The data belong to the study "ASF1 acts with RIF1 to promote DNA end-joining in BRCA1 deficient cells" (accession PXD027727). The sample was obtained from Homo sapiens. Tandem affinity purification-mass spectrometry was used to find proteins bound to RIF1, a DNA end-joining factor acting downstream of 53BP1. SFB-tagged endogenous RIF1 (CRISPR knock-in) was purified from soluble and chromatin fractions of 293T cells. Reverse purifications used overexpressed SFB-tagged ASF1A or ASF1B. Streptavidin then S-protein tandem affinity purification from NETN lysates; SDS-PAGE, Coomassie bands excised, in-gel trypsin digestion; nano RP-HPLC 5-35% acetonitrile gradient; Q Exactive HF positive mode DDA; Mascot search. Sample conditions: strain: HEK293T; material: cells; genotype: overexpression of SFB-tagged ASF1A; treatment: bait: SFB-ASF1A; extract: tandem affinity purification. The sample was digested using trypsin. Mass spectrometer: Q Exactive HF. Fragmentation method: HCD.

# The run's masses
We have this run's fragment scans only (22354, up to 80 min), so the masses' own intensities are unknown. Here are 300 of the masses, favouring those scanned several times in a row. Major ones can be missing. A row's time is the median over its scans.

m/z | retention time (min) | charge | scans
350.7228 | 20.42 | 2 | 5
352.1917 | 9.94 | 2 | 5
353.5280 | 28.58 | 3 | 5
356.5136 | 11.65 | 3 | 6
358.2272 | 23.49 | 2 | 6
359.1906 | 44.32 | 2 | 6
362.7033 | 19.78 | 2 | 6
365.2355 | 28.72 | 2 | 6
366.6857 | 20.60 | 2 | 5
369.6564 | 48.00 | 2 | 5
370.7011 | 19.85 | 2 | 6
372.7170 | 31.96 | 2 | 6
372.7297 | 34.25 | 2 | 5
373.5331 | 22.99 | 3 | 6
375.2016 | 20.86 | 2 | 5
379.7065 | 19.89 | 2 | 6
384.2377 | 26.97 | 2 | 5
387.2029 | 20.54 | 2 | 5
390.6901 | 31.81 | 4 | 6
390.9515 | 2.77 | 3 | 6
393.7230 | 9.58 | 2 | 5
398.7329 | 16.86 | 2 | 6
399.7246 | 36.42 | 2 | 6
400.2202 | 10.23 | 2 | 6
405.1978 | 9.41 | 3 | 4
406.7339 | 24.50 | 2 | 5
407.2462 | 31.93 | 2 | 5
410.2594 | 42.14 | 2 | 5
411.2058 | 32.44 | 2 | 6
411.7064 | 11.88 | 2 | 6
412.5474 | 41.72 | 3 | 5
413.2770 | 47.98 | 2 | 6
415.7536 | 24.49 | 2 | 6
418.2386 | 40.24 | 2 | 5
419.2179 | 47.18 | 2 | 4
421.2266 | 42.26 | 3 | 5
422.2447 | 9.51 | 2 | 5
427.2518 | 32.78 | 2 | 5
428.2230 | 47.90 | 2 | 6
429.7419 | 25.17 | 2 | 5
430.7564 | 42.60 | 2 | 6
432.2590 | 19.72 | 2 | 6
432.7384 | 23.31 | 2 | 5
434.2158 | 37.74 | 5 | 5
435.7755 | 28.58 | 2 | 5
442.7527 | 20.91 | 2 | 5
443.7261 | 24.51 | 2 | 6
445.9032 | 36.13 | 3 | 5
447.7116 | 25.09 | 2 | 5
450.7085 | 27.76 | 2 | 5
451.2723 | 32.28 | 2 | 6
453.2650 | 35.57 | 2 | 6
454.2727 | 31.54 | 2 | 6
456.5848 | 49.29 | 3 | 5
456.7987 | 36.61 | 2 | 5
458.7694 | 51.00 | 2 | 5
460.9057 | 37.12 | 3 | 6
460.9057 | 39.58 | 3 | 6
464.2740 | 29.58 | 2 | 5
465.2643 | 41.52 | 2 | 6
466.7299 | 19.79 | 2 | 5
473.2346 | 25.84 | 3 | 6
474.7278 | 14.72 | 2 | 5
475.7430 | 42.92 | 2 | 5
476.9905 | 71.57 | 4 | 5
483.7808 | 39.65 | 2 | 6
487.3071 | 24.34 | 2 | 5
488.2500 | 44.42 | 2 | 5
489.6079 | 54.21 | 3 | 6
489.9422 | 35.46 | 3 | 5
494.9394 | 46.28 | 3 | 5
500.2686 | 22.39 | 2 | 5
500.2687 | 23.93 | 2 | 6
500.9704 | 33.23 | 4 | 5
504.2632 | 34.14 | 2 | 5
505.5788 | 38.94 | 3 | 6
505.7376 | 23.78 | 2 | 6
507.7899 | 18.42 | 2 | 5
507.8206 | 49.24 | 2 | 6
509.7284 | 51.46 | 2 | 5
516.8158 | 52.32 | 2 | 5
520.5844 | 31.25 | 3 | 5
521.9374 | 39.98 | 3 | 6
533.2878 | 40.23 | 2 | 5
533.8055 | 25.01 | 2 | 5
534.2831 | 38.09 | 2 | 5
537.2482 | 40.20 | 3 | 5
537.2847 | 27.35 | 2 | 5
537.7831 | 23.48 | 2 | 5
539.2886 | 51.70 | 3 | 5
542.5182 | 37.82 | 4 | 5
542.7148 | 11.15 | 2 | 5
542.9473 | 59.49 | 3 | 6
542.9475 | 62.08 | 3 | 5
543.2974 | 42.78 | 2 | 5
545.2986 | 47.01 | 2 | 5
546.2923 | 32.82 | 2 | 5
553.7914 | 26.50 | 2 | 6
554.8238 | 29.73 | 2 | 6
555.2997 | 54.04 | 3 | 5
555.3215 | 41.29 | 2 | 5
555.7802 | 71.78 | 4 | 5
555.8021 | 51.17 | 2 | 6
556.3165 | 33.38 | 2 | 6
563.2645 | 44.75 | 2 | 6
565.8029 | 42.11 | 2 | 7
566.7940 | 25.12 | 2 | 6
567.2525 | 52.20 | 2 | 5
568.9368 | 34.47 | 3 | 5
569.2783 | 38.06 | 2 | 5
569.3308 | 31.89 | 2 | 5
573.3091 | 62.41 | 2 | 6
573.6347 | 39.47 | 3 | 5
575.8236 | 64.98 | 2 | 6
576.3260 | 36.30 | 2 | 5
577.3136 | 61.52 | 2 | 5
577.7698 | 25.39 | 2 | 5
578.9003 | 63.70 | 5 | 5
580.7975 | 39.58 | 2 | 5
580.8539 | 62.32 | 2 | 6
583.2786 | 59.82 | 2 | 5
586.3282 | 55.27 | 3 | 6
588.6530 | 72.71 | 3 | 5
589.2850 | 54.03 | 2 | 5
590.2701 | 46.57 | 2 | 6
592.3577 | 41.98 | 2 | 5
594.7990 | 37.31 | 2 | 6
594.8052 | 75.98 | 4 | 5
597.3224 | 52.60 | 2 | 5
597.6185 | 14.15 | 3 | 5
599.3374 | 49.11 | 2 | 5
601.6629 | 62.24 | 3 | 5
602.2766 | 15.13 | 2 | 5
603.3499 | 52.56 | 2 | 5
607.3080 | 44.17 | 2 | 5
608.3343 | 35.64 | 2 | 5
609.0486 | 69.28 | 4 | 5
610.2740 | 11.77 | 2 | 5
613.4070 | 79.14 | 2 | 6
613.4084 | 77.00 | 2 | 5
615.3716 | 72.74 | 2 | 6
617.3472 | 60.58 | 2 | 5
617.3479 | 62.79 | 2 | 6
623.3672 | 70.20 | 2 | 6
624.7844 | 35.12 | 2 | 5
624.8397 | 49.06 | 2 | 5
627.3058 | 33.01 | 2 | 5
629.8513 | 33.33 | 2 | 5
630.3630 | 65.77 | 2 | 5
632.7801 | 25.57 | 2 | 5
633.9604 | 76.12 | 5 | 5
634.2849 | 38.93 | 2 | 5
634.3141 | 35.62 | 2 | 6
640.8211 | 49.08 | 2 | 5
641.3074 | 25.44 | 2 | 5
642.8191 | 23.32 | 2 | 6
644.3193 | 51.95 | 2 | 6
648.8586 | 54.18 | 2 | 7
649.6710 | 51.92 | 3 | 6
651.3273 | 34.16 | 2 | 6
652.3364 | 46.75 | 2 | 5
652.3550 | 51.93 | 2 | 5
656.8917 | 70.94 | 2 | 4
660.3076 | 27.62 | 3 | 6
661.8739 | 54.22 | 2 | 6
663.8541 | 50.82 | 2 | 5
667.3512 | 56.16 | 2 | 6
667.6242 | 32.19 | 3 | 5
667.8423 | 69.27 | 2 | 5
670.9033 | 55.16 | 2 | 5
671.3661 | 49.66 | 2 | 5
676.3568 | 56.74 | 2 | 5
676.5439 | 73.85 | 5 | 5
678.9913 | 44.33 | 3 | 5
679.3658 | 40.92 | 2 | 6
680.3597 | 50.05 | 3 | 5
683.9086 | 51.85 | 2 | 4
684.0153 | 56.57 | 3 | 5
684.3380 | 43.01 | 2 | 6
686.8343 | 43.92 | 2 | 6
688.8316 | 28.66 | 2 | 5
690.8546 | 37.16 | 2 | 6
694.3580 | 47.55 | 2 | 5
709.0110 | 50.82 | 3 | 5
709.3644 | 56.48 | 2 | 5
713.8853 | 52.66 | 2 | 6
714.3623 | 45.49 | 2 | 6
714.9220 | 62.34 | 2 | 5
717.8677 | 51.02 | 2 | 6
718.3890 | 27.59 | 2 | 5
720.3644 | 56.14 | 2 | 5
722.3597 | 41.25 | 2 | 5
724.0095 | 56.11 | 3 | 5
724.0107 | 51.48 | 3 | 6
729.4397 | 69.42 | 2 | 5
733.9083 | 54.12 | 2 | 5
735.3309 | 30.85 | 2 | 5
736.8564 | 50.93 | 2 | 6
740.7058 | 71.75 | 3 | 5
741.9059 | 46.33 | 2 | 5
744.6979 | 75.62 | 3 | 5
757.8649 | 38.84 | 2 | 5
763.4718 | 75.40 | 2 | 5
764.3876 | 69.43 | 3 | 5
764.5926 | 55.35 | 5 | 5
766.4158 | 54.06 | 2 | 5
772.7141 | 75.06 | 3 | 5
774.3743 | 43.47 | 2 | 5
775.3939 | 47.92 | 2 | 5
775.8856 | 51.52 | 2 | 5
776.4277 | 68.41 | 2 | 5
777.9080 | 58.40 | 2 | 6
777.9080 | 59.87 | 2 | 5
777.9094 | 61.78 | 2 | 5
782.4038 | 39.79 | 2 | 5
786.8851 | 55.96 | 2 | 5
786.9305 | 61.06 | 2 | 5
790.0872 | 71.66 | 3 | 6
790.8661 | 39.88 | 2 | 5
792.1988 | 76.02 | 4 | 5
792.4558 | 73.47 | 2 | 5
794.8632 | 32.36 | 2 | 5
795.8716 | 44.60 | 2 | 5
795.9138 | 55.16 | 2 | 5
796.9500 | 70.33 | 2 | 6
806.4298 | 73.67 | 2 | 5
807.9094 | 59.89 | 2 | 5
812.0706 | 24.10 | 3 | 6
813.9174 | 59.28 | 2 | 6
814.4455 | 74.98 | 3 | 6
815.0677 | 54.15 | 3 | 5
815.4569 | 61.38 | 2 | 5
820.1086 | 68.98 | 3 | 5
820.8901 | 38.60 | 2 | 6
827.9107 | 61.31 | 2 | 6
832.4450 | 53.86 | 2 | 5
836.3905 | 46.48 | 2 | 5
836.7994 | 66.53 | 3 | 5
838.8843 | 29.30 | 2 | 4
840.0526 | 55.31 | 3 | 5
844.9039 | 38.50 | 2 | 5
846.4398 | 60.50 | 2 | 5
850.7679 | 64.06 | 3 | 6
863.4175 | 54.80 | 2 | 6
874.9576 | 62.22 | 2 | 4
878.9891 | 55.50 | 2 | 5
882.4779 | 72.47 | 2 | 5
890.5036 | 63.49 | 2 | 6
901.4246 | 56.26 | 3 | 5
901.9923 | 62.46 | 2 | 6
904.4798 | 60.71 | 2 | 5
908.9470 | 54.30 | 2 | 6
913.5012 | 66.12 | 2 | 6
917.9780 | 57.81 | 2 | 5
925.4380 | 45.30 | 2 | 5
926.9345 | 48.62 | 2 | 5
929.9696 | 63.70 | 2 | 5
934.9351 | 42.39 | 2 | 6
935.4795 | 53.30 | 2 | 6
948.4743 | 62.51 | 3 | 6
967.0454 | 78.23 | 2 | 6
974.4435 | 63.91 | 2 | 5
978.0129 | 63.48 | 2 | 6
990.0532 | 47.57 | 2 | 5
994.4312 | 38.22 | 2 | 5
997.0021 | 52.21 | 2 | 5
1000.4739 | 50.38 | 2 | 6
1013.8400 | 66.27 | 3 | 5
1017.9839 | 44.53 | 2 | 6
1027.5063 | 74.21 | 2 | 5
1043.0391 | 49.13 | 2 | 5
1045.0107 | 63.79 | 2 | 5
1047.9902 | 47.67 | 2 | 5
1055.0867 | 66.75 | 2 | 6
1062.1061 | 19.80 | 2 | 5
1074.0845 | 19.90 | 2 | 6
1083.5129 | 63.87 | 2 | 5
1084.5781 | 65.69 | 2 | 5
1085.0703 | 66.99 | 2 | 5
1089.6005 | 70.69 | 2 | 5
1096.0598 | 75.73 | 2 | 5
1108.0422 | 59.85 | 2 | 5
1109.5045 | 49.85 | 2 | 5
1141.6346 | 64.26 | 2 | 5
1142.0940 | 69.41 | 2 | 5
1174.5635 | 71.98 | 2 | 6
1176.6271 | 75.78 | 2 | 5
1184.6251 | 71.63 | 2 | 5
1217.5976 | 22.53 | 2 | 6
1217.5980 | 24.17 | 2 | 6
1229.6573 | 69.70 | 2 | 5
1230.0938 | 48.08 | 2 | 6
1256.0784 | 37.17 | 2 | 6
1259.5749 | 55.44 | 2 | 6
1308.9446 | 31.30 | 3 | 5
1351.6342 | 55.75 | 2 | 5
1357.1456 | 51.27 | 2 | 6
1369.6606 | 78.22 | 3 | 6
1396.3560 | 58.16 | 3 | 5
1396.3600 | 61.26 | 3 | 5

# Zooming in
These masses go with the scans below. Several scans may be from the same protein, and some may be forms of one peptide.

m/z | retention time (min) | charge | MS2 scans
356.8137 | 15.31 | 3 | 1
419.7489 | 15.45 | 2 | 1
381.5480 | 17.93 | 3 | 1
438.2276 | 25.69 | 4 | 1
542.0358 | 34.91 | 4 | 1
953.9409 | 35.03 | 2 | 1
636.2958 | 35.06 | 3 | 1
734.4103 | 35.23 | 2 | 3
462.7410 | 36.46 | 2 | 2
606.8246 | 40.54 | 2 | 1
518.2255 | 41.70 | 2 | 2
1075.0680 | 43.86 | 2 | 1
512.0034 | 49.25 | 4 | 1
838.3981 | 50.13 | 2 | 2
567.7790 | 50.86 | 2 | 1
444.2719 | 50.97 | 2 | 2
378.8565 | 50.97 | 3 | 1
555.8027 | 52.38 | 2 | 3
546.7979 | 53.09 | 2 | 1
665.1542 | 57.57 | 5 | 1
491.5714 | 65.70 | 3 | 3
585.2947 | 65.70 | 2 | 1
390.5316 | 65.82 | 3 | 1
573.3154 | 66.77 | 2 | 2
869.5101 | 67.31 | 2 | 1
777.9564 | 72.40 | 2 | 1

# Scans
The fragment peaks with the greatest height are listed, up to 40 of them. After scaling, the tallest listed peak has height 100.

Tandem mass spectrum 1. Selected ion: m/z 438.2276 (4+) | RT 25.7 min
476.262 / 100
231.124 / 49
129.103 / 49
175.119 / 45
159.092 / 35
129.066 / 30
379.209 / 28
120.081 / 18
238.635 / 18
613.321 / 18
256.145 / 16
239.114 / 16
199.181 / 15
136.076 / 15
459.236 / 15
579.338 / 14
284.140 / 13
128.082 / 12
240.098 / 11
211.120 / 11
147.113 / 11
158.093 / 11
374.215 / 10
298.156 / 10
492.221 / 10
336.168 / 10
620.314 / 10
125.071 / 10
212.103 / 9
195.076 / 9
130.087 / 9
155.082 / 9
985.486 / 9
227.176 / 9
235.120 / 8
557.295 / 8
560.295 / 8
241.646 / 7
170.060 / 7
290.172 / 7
Peptide candidates:
1) QQPPWKDEKHPGFR | high
Fragment annotation: 120.08: Imm-F | 155.08: PG internal | 158.09: y1-17 | 159.09: Imm-W | 175.12: y1 | 235.12: HP internal | 238.64: y4^2 | 239.11: b2-18 | 240.10: b2-17 | 256.15: PW-28 internal | 284.14: PW internal | 336.17: b3-18 | 379.21: y3 | 459.24: y4-17 | 476.26: y4 | 557.30: y9^2 | 613.32: y5 | 985.49: y8

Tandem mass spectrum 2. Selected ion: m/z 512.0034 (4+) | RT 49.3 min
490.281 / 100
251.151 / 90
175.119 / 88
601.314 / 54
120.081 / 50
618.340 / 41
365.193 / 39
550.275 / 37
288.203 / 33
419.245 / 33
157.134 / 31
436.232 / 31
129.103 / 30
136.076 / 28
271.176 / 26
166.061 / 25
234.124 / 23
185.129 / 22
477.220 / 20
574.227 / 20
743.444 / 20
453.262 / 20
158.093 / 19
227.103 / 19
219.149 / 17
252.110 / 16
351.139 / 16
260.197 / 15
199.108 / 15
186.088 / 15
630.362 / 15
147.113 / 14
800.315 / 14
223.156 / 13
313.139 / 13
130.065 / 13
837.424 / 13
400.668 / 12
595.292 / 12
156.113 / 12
Peptide candidates:
1) IHNANPELTDGQIQAMLR with an aluminium ion in place of three protons (+23.958 Da); the site is not settled | high
Fragment annotation: 158.09: y1-17 | 175.12: y1 | 186.09: NA internal | 223.16: a2 | 251.15: b2 | 252.11: HN internal | 271.18: y2-17 | 288.20: y2 | 365.19: b3 | 400.67: b7^2 | 419.25: y3 | 436.23: b4 | 490.28: y4 | 550.28: b5 | 601.31: y5-17 | 618.34: y5

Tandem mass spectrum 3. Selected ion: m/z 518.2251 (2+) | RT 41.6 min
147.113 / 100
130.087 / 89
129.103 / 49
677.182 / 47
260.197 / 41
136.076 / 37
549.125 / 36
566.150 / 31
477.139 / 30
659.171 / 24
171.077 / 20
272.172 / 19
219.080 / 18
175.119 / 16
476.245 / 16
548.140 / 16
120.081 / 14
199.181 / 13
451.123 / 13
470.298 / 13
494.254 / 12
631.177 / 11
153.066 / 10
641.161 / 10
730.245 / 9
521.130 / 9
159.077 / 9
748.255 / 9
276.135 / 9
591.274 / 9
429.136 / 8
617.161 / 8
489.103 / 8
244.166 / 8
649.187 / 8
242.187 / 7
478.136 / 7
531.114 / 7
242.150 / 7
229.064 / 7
Peptide candidates:
1) DMYDQVLK + an aluminium ion in place of three protons (+23.958 Da) (site open) | high
Fragment annotation: 129.10: y1-18 | 130.09: y1-17 | 136.08: Imm-Y | 147.11: y1 | 219.08: a2 | 229.06: b2-18 | 242.19: y2-18 | 244.17: y4^2 | 260.20: y2 | 470.30: y4-17 | 521.13: a4 | 531.11: b4-18 | 549.13: b4 | 649.19: a5 | 659.17: b5-18 | 677.18: b5

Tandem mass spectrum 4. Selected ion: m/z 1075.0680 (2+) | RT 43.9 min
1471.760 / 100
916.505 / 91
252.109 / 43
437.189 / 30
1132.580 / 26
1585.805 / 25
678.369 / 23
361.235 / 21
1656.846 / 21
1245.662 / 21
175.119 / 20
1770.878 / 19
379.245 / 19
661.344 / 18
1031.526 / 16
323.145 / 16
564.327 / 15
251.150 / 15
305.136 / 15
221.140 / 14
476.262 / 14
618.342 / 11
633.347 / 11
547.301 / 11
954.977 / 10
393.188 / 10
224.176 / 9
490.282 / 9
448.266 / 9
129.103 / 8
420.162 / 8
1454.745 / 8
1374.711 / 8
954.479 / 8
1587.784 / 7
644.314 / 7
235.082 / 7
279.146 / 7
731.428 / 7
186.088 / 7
Relative to scan 2, this peptide measures about 104.14 Da heavier. The peaks in common include scan 2's y1, y4 and y5.
Peptide candidates:
1) KIHNANPELTDGQIQAMLR | very high
Fragment annotation: 175.12: y1 | 186.09: NA internal | 224.18: b2-18 | 251.15: IH internal | 252.11: HN internal | 323.15: HNA internal | 361.24: b3-18 | 379.25: b3 | 437.19: HNAN internal | 476.26: b4-17 | 490.28: y4 | 547.30: b5-17 | 564.33: b5 | 618.34: y5 | 661.34: b6-17 | 678.37: b6 | 731.43: y6 | 916.51: y8 | 954.48: y17^2 | 954.98: y17^2 isotope | 1031.53: y9 | 1132.58: y10 | 1245.66: y11 | 1374.71: y12 | 1454.75: y13-17 | 1471.76: y13 | 1585.81: y14 | 1656.85: y15 | 1770.88: y16

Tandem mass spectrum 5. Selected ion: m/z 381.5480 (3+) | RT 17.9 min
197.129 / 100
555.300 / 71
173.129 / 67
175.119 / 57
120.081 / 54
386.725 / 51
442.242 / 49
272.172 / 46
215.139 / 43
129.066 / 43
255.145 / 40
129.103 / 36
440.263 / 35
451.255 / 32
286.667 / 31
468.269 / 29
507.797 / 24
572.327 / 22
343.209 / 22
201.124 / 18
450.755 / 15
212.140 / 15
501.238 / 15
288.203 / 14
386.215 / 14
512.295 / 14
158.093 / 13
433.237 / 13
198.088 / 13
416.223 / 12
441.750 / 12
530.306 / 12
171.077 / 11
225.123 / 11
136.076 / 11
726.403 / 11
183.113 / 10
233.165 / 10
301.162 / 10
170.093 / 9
Peptide candidates:
1) EIQSLSGRPR | very high
Fragment annotation: 158.09: y1-17 | 173.13: SL-28 internal | 175.12: y1 | 183.11: SL-18 internal | 201.12: SL internal | 215.14: a2 | 225.12: b2-18 | 255.15: y2-17 | 272.17: y2 | 286.67: y5^2 | 301.16: SGR internal | 343.21: y6^2 | 386.73: y7^2 | 441.75: y8-18^2 | 442.24: y8-17^2 | 450.76: y8^2 | 468.27: y4-17 | 555.30: y5-17 | 572.33: y5

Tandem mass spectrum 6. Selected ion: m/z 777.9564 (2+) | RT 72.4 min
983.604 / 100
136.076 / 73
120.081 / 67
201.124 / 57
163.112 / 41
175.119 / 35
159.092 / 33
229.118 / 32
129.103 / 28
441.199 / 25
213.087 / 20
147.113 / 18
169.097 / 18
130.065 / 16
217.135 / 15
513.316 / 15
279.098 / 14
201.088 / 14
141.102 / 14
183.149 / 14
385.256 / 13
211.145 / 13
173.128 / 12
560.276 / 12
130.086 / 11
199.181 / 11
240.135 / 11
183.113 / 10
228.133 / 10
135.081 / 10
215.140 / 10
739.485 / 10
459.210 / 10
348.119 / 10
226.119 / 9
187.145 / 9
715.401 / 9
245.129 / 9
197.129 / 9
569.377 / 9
Peptide candidates:
1) DLETLPFGIALPIR | high
Fragment annotation: 120.08: Imm-F | 175.12: y1 | 183.15: LP-28 internal | 187.15: TL-28 internal | 197.13: TL-18 internal | 201.12: a2 | 211.15: LP internal | 215.14: TL internal | 217.14: PF-28 internal | 229.12: b2 | 245.13: PF internal | 385.26: y3 | 441.20: b4-18 | 459.21: b4 | 569.38: y5 | 739.49: y7 | 983.60: y9

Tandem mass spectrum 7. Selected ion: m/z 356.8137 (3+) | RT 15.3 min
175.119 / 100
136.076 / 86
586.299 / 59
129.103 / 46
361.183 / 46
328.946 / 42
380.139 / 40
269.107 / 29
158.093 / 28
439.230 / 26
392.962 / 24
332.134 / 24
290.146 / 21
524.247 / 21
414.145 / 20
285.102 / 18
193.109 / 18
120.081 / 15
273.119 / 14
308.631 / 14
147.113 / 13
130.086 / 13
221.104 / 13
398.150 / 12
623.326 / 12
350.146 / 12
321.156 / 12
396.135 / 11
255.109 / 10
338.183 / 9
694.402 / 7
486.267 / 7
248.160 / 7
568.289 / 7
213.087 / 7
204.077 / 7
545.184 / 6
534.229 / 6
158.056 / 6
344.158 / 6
Peptide candidates:
1) HMEM[Oxidation]YADR | moderate
2) HM[Oxidation]EMYADR | very low
The site of the modification is ambiguous.
Fragment annotation, taking the likeliest candidate: 136.08: Imm-Y | 158.09: y1-17 | 175.12: y1 | 269.11: b2 | 273.12: y2-17 | 290.15: y2 | 344.16: y3-17 | 361.18: y3 | 380.14: b3-18 | 398.15: b3 | 524.25: y4 | 545.18: b4

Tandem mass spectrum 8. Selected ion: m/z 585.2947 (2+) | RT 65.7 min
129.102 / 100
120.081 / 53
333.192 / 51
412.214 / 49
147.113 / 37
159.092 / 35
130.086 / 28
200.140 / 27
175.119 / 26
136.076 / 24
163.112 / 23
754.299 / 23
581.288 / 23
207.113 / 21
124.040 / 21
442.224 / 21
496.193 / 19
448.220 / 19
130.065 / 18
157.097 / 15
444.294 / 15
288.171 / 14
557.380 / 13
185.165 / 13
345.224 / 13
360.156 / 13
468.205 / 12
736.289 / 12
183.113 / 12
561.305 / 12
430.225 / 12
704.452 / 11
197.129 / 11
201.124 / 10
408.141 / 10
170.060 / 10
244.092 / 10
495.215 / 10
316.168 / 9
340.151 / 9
Peptide candidates:
1) GVISDILDWK with an aluminium ion in place of three protons (+23.958 Da); the site is not settled | high
Fragment annotation: 129.10: a2 | 130.09: y1-17 | 147.11: y1 | 157.10: b2 | 159.09: Imm-W | 316.17: y2-17 | 333.19: y2 | 448.22: y3 | 468.21: a5 | 496.19: b5 | 561.31: y4

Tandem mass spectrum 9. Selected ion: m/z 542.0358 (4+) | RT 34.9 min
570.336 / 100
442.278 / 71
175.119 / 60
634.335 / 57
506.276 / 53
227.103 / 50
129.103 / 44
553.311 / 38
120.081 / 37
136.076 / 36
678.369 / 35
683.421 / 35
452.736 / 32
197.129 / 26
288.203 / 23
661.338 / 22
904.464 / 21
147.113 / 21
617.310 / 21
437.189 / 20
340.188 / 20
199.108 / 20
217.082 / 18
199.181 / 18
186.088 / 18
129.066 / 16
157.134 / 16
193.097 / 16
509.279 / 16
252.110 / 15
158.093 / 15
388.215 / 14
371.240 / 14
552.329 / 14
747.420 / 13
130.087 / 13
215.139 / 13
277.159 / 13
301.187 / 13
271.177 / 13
Relative to scan 4, the neutral mass is about 15.99 Da heavier. Recurring here: scan 4's b6 and y1. Shifted by that mass: scan 4's y4 to 506.28, y5 to 634.34, y6 to 747.42.
Peptide candidates:
1) KIHNANPELTDGQIQAM[Oxidation]LR | very high
Fragment annotation: 158.09: y1-17 | 175.12: y1 | 271.18: y2-17 | 288.20: y2 | 340.19: PEL internal | 371.24: y3-64 | 388.22: b7^2 | 437.19: HNAN internal | 442.28: y4-64 | 452.74: b8^2 | 506.28: y4 | 509.28: b9^2 | 570.34: y5-64 | 617.31: b11^2 | 634.34: y5 | 661.34: b6-17 | 678.37: b6 | 683.42: y6-64 | 747.42: y6 | 904.46: b8

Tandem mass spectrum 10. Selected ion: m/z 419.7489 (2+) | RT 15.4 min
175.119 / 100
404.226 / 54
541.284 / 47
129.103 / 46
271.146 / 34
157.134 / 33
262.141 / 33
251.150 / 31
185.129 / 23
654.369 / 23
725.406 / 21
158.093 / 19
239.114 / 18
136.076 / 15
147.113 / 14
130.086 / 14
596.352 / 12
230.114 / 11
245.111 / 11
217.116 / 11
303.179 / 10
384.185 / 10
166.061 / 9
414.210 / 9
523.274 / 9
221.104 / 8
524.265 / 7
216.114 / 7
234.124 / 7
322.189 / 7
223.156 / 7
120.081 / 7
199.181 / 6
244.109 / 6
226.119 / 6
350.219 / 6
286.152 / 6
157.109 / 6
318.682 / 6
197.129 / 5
Peptide candidates:
1) IALHTQR | very high
Fragment annotation: 157.11: y1-18 | 157.13: a2 | 158.09: y1-17 | 175.12: y1 | 185.13: b2 | 221.10: HT-18 internal | 223.16: LH-28 internal | 230.11: TQ internal | 239.11: HT internal | 251.15: LH internal | 262.14: y4-18^2 | 271.15: y4^2 | 286.15: y2-17 | 303.18: y2 | 318.68: y5-18^2 | 322.19: ALH internal | 404.23: y3 | 523.27: y4-18 | 541.28: y4 | 654.37: y5 | 725.41: y6

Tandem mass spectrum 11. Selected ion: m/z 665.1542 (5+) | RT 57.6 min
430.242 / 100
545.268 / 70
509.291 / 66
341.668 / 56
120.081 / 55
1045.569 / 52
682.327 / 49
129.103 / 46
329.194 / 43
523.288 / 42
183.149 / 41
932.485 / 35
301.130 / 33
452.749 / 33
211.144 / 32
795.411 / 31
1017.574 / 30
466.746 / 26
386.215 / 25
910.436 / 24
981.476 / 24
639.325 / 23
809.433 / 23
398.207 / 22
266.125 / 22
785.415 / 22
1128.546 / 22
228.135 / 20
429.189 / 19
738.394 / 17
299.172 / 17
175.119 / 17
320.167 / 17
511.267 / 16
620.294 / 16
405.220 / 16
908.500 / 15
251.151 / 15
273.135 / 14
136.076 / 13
Peptide candidates:
1) LKEREEFLIPIYHQVAVQFADLHDTPGR | high
Fragment annotation: 120.08: Imm-F | 136.08: Imm-Y | 175.12: y1 | 183.15: IP-28 internal | 211.14: IP internal | 228.14: QV internal | 251.15: LH internal | 266.13: HQ internal | 273.14: y5^2 | 299.17: QVA internal | 301.13: YH internal | 329.19: y3 | 341.67: y6^2 | 398.21: y7^2 | 429.19: YHQ internal | 430.24: y4 | 466.75: b7^2 | 511.27: PIYH internal | 523.29: b8^2 | 545.27: y5 | 620.29: y11-17^2 | 639.33: PIYHQ internal | 682.33: y6 | 738.39: PIYHQV internal | 785.42: b6 | 795.41: y7 | 910.44: y8 | 932.49: b7 | 981.48: y9 | 1017.57: a8 | 1045.57: b8 | 1128.55: y10

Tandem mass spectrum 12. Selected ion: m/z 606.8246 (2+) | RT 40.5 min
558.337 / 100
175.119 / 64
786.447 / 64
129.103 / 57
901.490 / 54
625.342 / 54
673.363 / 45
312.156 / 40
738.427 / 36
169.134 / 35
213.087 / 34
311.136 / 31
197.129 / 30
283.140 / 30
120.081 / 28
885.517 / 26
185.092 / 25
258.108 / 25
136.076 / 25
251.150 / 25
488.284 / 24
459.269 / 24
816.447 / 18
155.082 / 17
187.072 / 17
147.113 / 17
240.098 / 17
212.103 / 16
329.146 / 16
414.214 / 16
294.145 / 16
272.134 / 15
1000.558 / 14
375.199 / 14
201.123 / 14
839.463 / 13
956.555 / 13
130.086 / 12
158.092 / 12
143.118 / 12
Peptide candidates:
1) DPVYIHLAER | very high
Fragment annotation: 136.08: Imm-Y | 158.09: y1-17 | 175.12: y1 | 185.09: a2 | 213.09: b2 | 294.15: b3-18 | 312.16: b3 | 375.20: y3 | 414.21: YIH internal | 488.28: y4 | 625.34: y5 | 738.43: y6 | 901.49: y7 | 1000.56: y8

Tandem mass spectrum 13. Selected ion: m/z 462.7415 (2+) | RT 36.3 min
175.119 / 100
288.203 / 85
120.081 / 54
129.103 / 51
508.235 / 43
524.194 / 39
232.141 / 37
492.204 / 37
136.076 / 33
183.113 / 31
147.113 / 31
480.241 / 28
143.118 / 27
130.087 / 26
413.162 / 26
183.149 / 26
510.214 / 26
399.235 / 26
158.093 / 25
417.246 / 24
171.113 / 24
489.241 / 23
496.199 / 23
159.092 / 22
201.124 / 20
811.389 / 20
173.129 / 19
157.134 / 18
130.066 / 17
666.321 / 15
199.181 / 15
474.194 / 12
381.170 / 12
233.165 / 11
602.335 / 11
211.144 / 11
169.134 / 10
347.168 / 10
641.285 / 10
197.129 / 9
Peptide candidates:
1) KVM[Oxidation]DM[Oxidation]IR | low
Fragment annotation: 158.09: y1-17 | 175.12: y1 | 211.14: b2-17 | 288.20: y2

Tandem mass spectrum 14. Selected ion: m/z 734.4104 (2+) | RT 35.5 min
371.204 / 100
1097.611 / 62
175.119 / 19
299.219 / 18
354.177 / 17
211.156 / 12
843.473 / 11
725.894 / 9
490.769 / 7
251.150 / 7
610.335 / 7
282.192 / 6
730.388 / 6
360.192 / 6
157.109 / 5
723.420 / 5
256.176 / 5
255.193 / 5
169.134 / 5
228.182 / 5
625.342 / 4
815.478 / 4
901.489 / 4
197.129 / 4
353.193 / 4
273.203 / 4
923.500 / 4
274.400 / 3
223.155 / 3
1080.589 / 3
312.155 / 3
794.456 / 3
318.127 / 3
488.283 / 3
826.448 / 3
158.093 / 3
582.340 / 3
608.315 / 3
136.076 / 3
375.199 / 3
Compared with scan 12, the neutral mass is about 255.17 Da heavier. Recurring here: scan 12's y1, y3, y4, y5 and y7.
Peptide candidates:
1) RVDPVYIHLAER | very high
Fragment annotation: 136.08: Imm-Y | 157.11: y1-18 | 158.09: y1-17 | 169.13: PV-28 internal | 175.12: y1 | 197.13: PV internal | 223.16: IH-28 internal | 228.18: a2 | 251.15: IH internal | 256.18: b2 | 312.16: VDP internal | 353.19: b3-18 | 354.18: b3-17 | 360.19: PVY internal | 371.20: b3 | 375.20: y3 | 488.28: y4 | 490.77: b8^2 | 608.32: y5-17 | 610.34: PVYIH internal | 625.34: y5 | 723.42: PVYIHL internal | 725.89: p-17^2 | 730.39: b6 | 815.48: a7 | 826.45: b7-17 | 843.47: b7 | 901.49: y7 | 1080.59: y9-17 | 1097.61: y9

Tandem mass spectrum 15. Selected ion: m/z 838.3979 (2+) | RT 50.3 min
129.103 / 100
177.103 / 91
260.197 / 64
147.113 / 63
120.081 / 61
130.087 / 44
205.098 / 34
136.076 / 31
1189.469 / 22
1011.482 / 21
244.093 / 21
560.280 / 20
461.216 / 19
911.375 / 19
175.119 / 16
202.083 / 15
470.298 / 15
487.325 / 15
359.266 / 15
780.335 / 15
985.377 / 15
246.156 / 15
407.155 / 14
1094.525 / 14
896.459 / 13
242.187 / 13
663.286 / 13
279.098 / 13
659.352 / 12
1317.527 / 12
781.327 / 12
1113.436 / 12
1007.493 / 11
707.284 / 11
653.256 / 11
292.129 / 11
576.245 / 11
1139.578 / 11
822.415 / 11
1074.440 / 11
Compared with scan 3, the neutral mass is about 640.35 Da heavier. The peaks in common include scan 3's y1 and y2. Shifted by that mass: that scan's b4 to 1189.47 (b11 here), b5 to 1317.53 (b12 here).
Peptide candidates:
1) GFSGGMKDMYDQVLK | very high
Fragment annotation: 120.08: Imm-F | 129.10: y1-18 | 130.09: y1-17 | 136.08: Imm-Y | 147.11: y1 | 177.10: a2 | 202.08: SGG internal | 205.10: b2 | 242.19: y2-18 | 244.09: DQ internal | 260.20: y2 | 279.10: YD internal | 292.13: b3 | 359.27: y3 | 407.16: YDQ internal | 470.30: y4-17 | 487.33: y4 | 780.34: b8 | 896.46: y7 | 911.38: b9 | 1011.48: y8 | 1074.44: b10 | 1139.58: y9 | 1189.47: b11 | 1317.53: b12

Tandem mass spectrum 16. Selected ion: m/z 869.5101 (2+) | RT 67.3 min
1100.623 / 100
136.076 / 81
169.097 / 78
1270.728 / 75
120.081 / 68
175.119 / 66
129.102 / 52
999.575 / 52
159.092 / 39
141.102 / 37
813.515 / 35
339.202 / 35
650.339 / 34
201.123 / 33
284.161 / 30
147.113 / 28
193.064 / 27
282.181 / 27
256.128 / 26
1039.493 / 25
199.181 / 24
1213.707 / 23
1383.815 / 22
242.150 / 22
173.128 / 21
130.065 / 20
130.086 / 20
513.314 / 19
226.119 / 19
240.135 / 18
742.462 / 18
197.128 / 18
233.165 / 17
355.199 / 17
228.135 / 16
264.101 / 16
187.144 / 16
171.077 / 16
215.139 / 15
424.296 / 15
Peptide candidates:
1) VSPALGITWANQLLVR | very high
Fragment annotation: 159.09: Imm-W | 169.10: b2-18 | 175.12: y1 | 242.15: ALG internal | 256.13: SPA internal | 282.18: PAL internal | 284.16: b3 | 339.20: PALG internal | 355.20: b4 | 742.46: y6 | 999.58: y8 | 1100.62: y9 | 1213.71: y10 | 1270.73: y11 | 1383.82: y12

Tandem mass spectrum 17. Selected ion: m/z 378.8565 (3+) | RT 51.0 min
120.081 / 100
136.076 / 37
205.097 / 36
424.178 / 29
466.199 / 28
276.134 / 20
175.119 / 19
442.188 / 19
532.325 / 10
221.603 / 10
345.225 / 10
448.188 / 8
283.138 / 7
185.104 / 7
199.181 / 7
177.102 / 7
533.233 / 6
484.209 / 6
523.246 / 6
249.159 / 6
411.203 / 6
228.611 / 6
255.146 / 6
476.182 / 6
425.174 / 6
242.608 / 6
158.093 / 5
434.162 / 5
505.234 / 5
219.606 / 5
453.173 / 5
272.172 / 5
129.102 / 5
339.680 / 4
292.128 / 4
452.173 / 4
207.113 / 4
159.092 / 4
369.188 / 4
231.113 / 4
Peptide candidates:
1) FGAYIVDGLR with an aluminium ion in place of three protons (+23.958 Da); the site is not settled | high
Fragment annotation: 120.08: Imm-F | 136.08: Imm-Y | 158.09: y1-17 | 175.12: y1 | 177.10: a2 | 205.10: b2 | 242.61: y4^2 | 276.13: b3 | 283.14: y5-18^2 | 292.13: GAY internal | 339.68: y6-18^2 | 345.23: y3 | 466.20: y4-18 | 484.21: y4

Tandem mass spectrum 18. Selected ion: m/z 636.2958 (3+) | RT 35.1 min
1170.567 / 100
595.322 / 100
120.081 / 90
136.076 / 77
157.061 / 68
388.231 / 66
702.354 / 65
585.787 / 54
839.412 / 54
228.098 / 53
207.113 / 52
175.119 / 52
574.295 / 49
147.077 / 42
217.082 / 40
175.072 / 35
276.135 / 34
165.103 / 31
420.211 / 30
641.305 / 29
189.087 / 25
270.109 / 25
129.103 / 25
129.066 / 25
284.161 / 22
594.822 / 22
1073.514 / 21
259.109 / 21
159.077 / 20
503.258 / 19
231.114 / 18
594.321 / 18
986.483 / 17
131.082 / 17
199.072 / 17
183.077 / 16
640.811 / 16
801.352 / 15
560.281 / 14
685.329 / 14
Peptide candidates:
1) SSASEFQPSFHQADNVR | very high
Fragment annotation: 120.08: Imm-F | 131.08: SA-28 internal | 147.08: a2 | 157.06: b2-18 | 159.08: SA internal | 175.07: b2 | 175.12: y1 | 189.09: SE-28 internal | 199.07: SE-18 internal | 217.08: SE internal | 228.10: b3-18 | 276.14: FQ internal | 388.23: y3 | 420.21: y7^2 | 503.26: y4 | 574.30: y5 | 585.79: y10^2 | 640.81: y11-18^2 | 641.31: y11-17^2 | 685.33: y6-17 | 702.35: y6 | 839.41: y7 | 986.48: y8 | 1073.51: y9 | 1170.57: y10

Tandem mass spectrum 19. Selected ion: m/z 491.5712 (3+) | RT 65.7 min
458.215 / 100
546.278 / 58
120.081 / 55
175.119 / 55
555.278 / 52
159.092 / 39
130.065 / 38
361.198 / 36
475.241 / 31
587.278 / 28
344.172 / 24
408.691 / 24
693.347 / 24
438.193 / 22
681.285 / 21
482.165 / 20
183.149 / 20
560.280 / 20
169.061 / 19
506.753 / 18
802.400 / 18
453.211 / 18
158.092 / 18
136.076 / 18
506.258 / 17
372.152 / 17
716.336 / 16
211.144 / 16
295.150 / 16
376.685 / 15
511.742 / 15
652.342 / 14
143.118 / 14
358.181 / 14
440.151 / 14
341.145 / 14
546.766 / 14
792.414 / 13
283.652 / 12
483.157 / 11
Peptide candidates:
1) EGLPLM[Oxidation]VFANWR plus an aluminium ion in place of three protons (+23.958 Da), site not determined | high
Fragment annotation: 120.08: Imm-F | 158.09: y1-17 | 159.09: Imm-W | 175.12: y1 | 183.15: LP-28 internal | 211.14: LP internal | 344.17: y2-17 | 358.18: PLM[Oxidation] internal | 361.20: y2 | 458.22: y3-17 | 475.24: y3 | 546.28: y4 | 681.29: b6 | 693.35: y5 | 792.41: y6

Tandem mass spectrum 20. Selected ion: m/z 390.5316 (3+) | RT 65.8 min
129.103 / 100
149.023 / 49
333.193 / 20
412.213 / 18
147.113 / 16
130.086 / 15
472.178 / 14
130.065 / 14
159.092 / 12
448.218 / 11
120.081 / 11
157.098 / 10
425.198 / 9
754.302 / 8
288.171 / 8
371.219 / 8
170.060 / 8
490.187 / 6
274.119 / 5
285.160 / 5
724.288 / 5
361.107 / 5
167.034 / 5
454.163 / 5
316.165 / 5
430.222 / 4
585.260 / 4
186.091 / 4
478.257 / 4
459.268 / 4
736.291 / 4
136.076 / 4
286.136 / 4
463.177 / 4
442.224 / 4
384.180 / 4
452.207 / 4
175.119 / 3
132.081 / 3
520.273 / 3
The same neutral mass as scan 8, at another charge and at about the same time. A modification may sit on another residue here, which would move the fragments between the two sites. Shared peaks include that scan's b2, y1 and y2.
Peptide candidates:
1) GVISDILDWK plus an aluminium ion in place of three protons (+23.958 Da), site not determined | high
Fragment annotation: 129.10: a2 | 130.09: y1-17 | 147.11: y1 | 157.10: b2 | 159.09: Imm-W | 316.17: y2-17 | 333.19: y2 | 454.16: y3-18 | 472.18: y3 | 585.26: y4

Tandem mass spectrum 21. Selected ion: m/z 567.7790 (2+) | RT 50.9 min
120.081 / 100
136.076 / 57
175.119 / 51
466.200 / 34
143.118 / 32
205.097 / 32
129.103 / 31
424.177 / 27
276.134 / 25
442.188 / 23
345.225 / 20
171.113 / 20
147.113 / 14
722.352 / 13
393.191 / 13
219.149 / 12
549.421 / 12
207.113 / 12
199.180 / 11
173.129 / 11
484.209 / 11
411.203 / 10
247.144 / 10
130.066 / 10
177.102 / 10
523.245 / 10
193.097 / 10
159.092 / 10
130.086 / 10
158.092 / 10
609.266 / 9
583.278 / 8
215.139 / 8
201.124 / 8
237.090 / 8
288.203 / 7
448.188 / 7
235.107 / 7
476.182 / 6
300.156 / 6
Same neutral mass as scan 17, at another charge and at about the same time. Shared peaks include that scan's b2, b3, y1, y3 and y4.
Peptide candidates:
1) FGAYIVDGLR with an aluminium ion in place of three protons (+23.958 Da) (unlocalised) | high
Fragment annotation: 120.08: Imm-F | 136.08: Imm-Y | 143.12: GL-28 internal | 158.09: y1-17 | 171.11: GL internal | 175.12: y1 | 177.10: a2 | 205.10: b2 | 207.11: AY-28 internal | 235.11: AY internal | 276.13: b3 | 288.20: y2 | 345.23: y3 | 466.20: y4-18 | 484.21: y4 | 583.28: y5

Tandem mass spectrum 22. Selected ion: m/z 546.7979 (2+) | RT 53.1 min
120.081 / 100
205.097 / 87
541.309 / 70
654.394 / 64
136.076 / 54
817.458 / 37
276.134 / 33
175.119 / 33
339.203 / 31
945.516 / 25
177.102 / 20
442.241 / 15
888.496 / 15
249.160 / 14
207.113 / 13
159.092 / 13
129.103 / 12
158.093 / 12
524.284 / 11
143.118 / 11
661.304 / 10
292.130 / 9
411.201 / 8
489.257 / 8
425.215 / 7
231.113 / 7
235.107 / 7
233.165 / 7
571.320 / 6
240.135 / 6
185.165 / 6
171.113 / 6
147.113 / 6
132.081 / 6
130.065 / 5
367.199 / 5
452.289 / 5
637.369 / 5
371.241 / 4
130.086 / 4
Relative to scan 21, this peptide measures about 41.96 Da lighter. The peaks in common include that scan's b2, b3 and y1. Moved by the same mass: scan 21's y4 to 442.24, y5 to 541.31.
Peptide candidates:
1) FGAYIVD[Dehydrated]GLR | high
Fragment annotation: 120.08: Imm-F | 136.08: Imm-Y | 143.12: GL-28 internal | 158.09: y1-17 | 171.11: GL internal | 175.12: y1 | 177.10: a2 | 205.10: b2 | 207.11: AY-28 internal | 235.11: AY internal | 276.13: b3 | 292.13: GAY internal | 367.20: IVD[Dehydrated]G internal | 425.22: y4-17 | 442.24: y4 | 524.28: y5-17 | 541.31: y5 | 637.37: y6-17 | 654.39: y6 | 817.46: y7 | 888.50: y8 | 945.52: y9

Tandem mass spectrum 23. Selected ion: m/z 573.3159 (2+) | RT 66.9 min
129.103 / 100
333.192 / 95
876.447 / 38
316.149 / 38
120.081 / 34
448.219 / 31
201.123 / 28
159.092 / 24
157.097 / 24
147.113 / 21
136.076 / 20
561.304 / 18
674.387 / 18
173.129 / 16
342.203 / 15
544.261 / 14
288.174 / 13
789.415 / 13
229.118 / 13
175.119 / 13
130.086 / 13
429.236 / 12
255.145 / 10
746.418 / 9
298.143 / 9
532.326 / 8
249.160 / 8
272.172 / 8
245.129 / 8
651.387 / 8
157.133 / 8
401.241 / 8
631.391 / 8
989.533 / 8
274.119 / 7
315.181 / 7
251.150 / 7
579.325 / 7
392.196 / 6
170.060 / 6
Compared with scan 20, this peptide measures about 23.96 Da lighter. The peaks in common include scan 20's b2, y1 and y2. Shifted by that mass: scan 20's y3 to 448.22, y4 to 561.30.
Peptide candidates:
1) GVISDILDWK | very high
Fragment annotation: 129.10: a2 | 130.09: y1-17 | 147.11: y1 | 157.10: b2 | 159.09: Imm-W | 173.13: IS-28 internal | 201.12: IS internal | 229.12: DI internal | 315.18: y2-18 | 316.15: ISD internal | 333.19: y2 | 342.20: DIL internal | 429.24: ISDI internal | 448.22: y3 | 561.30: y4 | 674.39: y5 | 789.42: y6 | 876.45: y7 | 989.53: y8

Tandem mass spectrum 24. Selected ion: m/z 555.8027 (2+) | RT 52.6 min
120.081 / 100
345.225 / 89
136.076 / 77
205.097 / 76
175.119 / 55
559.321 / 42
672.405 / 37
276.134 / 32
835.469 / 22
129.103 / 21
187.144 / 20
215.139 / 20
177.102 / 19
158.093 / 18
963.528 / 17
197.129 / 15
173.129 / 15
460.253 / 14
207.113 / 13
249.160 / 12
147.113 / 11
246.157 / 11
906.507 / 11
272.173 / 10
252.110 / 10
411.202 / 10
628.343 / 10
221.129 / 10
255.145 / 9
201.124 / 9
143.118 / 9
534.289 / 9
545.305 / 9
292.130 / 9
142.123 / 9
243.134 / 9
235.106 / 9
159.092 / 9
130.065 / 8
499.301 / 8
Relative to scan 22, this peptide measures about 18.01 Da heavier. Shared peaks include scan 22's b2, b3 and y1. Shifted by that mass: that scan's y4 to 460.25, y5 to 559.32, y6 to 672.41, y7 to 835.47, y8 to 906.51.
Peptide candidates:
1) FGAYIVDGLR | very high
Fragment annotation: 120.08: Imm-F | 136.08: Imm-Y | 158.09: y1-17 | 175.12: y1 | 177.10: a2 | 205.10: b2 | 207.11: AY-28 internal | 235.11: AY internal | 276.13: b3 | 292.13: GAY internal | 345.23: y3 | 460.25: y4 | 559.32: y5 | 672.41: y6 | 835.47: y7 | 906.51: y8 | 963.53: y9

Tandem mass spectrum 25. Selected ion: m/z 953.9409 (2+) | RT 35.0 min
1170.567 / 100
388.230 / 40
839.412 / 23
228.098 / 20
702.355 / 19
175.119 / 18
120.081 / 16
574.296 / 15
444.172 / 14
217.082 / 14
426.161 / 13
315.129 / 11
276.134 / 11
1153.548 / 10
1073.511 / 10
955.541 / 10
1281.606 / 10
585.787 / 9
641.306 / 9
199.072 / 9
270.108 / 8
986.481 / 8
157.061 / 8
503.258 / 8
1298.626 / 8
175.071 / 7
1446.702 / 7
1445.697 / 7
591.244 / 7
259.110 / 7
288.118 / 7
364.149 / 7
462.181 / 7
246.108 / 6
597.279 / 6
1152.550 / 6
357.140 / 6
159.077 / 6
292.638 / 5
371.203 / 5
Same neutral mass as scan 18, in a different charge state and at about the same time. The peaks in common include scan 18's y4, y5, y6, y7, y8, y9, y10 and y10^2.
Peptide candidates:
1) SSASEFQPSFHQADNVR | very high
Fragment annotation: 120.08: Imm-F | 157.06: b2-18 | 159.08: SA internal | 175.07: b2 | 175.12: y1 | 199.07: SE-18 internal | 217.08: SE internal | 228.10: b3-18 | 246.11: b3 | 270.11: ASE-18 internal | 276.13: FQ internal | 288.12: ASE internal | 315.13: b4-18 | 364.15: SEF internal | 371.20: y3-17 | 388.23: y3 | 444.17: b5-18 | 462.18: b5 | 503.26: y4 | 574.30: y5 | 585.79: y10^2 | 591.24: b6-18 | 597.28: PSFHQ internal | 641.31: y11-17^2 | 702.36: y6 | 839.41: y7 | 986.48: y8 | 1073.51: y9 | 1152.55: y10-18 | 1153.55: y10-17 | 1170.57: y10 | 1281.61: y11-17 | 1298.63: y11 | 1445.70: y12 | 1446.70: y12 isotope

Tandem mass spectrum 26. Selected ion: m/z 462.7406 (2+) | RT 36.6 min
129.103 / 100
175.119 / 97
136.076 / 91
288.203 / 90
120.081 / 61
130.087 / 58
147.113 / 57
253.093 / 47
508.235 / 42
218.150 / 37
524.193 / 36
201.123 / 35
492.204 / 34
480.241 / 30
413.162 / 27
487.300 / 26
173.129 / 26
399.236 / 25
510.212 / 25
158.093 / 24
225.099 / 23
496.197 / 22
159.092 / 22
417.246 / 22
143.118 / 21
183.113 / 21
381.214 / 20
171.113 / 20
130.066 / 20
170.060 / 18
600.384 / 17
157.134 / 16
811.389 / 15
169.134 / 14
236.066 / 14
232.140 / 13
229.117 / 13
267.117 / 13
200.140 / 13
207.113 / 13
Peptide candidates:
1) KVM[Oxidation]DM[Oxidation]IR | low
Fragment annotation: 158.09: y1-17 | 175.12: y1 | 288.20: y2

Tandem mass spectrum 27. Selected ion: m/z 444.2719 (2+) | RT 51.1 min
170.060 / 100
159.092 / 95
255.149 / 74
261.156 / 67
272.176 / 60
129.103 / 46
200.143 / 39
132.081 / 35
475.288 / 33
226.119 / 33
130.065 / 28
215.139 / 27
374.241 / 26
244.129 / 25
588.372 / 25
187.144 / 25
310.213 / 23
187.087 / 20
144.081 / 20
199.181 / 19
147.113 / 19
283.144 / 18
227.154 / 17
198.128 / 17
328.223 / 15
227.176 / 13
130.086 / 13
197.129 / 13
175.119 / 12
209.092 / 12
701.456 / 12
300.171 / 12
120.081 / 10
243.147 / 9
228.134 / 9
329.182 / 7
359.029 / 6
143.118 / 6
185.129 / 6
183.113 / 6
Peptide candidates:
1) WLITLNK | very high
Fragment annotation: 129.10: y1-18 | 130.09: y1-17 | 147.11: y1 | 159.09: Imm-W | 243.15: y2-18 | 244.13: y2-17 | 261.16: y2 | 272.18: a2 | 300.17: b2 | 310.21: LIT-18 internal | 328.22: LIT internal | 329.18: TLN internal | 374.24: y3 | 475.29: y4 | 588.37: y5 | 701.46: y6

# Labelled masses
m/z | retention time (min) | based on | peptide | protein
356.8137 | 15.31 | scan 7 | HMEM[Oxidation]YADR (site uncertain) | ACACA
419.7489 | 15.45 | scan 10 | IALHTQR | CRTC3
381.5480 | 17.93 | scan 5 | EIQSLSGRPR | CRTC3
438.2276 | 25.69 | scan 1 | QQPPWKDEKHPGFR | CRTC3
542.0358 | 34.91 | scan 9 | KIHNANPELTDGQIQAM[Oxidation]LR | ACACA
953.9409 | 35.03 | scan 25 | SSASEFQPSFHQADNVR | CRTC3
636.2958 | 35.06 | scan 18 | SSASEFQPSFHQADNVR | CRTC3
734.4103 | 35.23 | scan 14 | RVDPVYIHLAER | ACACA
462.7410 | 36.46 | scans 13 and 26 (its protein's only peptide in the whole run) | KVM[Oxidation]DM[Oxidation]IR (uncertain) | VPS11, if the peptide is right (rests on one peptide)
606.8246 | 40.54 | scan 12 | DPVYIHLAER | ACACA
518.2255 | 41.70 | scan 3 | DMYDQVLK with an aluminium ion in place of three protons (+23.958 Da); the site is not settled | ACACA (or a close relative)
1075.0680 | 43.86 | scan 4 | KIHNANPELTDGQIQAMLR | ACACA
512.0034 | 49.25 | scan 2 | IHNANPELTDGQIQAMLR with an aluminium ion in place of three protons (+23.958 Da); the site is not settled | ACACA
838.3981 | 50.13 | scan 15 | GFSGGMKDMYDQVLK | ACACA (or a close relative)
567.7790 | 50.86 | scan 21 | FGAYIVDGLR + an aluminium ion in place of three protons (+23.958 Da) (site open) | ACACA (or a close relative)
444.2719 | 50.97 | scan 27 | WLITLNK | EIF4E
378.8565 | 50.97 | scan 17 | FGAYIVDGLR and an aluminium ion in place of three protons (+23.958 Da), position not fixed by the fragments | ACACA (or a close relative)
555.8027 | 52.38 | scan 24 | FGAYIVDGLR | ACACA (or a close relative)
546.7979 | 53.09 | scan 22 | FGAYIVD[Dehydrated]GLR | ACACA (or a close relative)
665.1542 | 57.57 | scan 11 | LKEREEFLIPIYHQVAVQFADLHDTPGR | ACACA
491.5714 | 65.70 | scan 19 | EGLPLM[Oxidation]VFANWR with an aluminium ion in place of three protons (+23.958 Da); the site is not settled | ACACA
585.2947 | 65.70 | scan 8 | GVISDILDWK and an aluminium ion in place of three protons (+23.958 Da), position not fixed by the fragments | ACACA
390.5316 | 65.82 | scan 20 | GVISDILDWK and an aluminium ion in place of three protons (+23.958 Da), position not fixed by the fragments | ACACA
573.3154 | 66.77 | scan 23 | GVISDILDWK | ACACA
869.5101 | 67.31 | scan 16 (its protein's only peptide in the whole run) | VSPALGITWANQLLVR | XRCC3 (rests on one peptide)
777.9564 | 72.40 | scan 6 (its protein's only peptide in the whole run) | DLETLPFGIALPIR | ANAPC1 (rests on one peptide)

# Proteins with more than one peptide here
- Scans 1, 5, 10, 18 and 25: 4 peptides of CREB-regulated transcription coactivator 3 (CRTC3, Q6UUV7). These scans cover residues 19-25, 71-87, 139-152 and 233-242 of its 619 residues.
- Scans 2, 3, 4, 7, 8, 9, 11, 12, 14, 15, 17, 19, 20, 21, 22, 23 and 24: 11 peptides of Acetyl-CoA carboxylase 1 (ACACA, Q13085). These scans cover residues 2036-2072, 2104-2111, 2139-2150, 2168-2195, 2200-2209 and 2231-2249 of its 2346 residues. 3 of the peptides could also come from a close relative.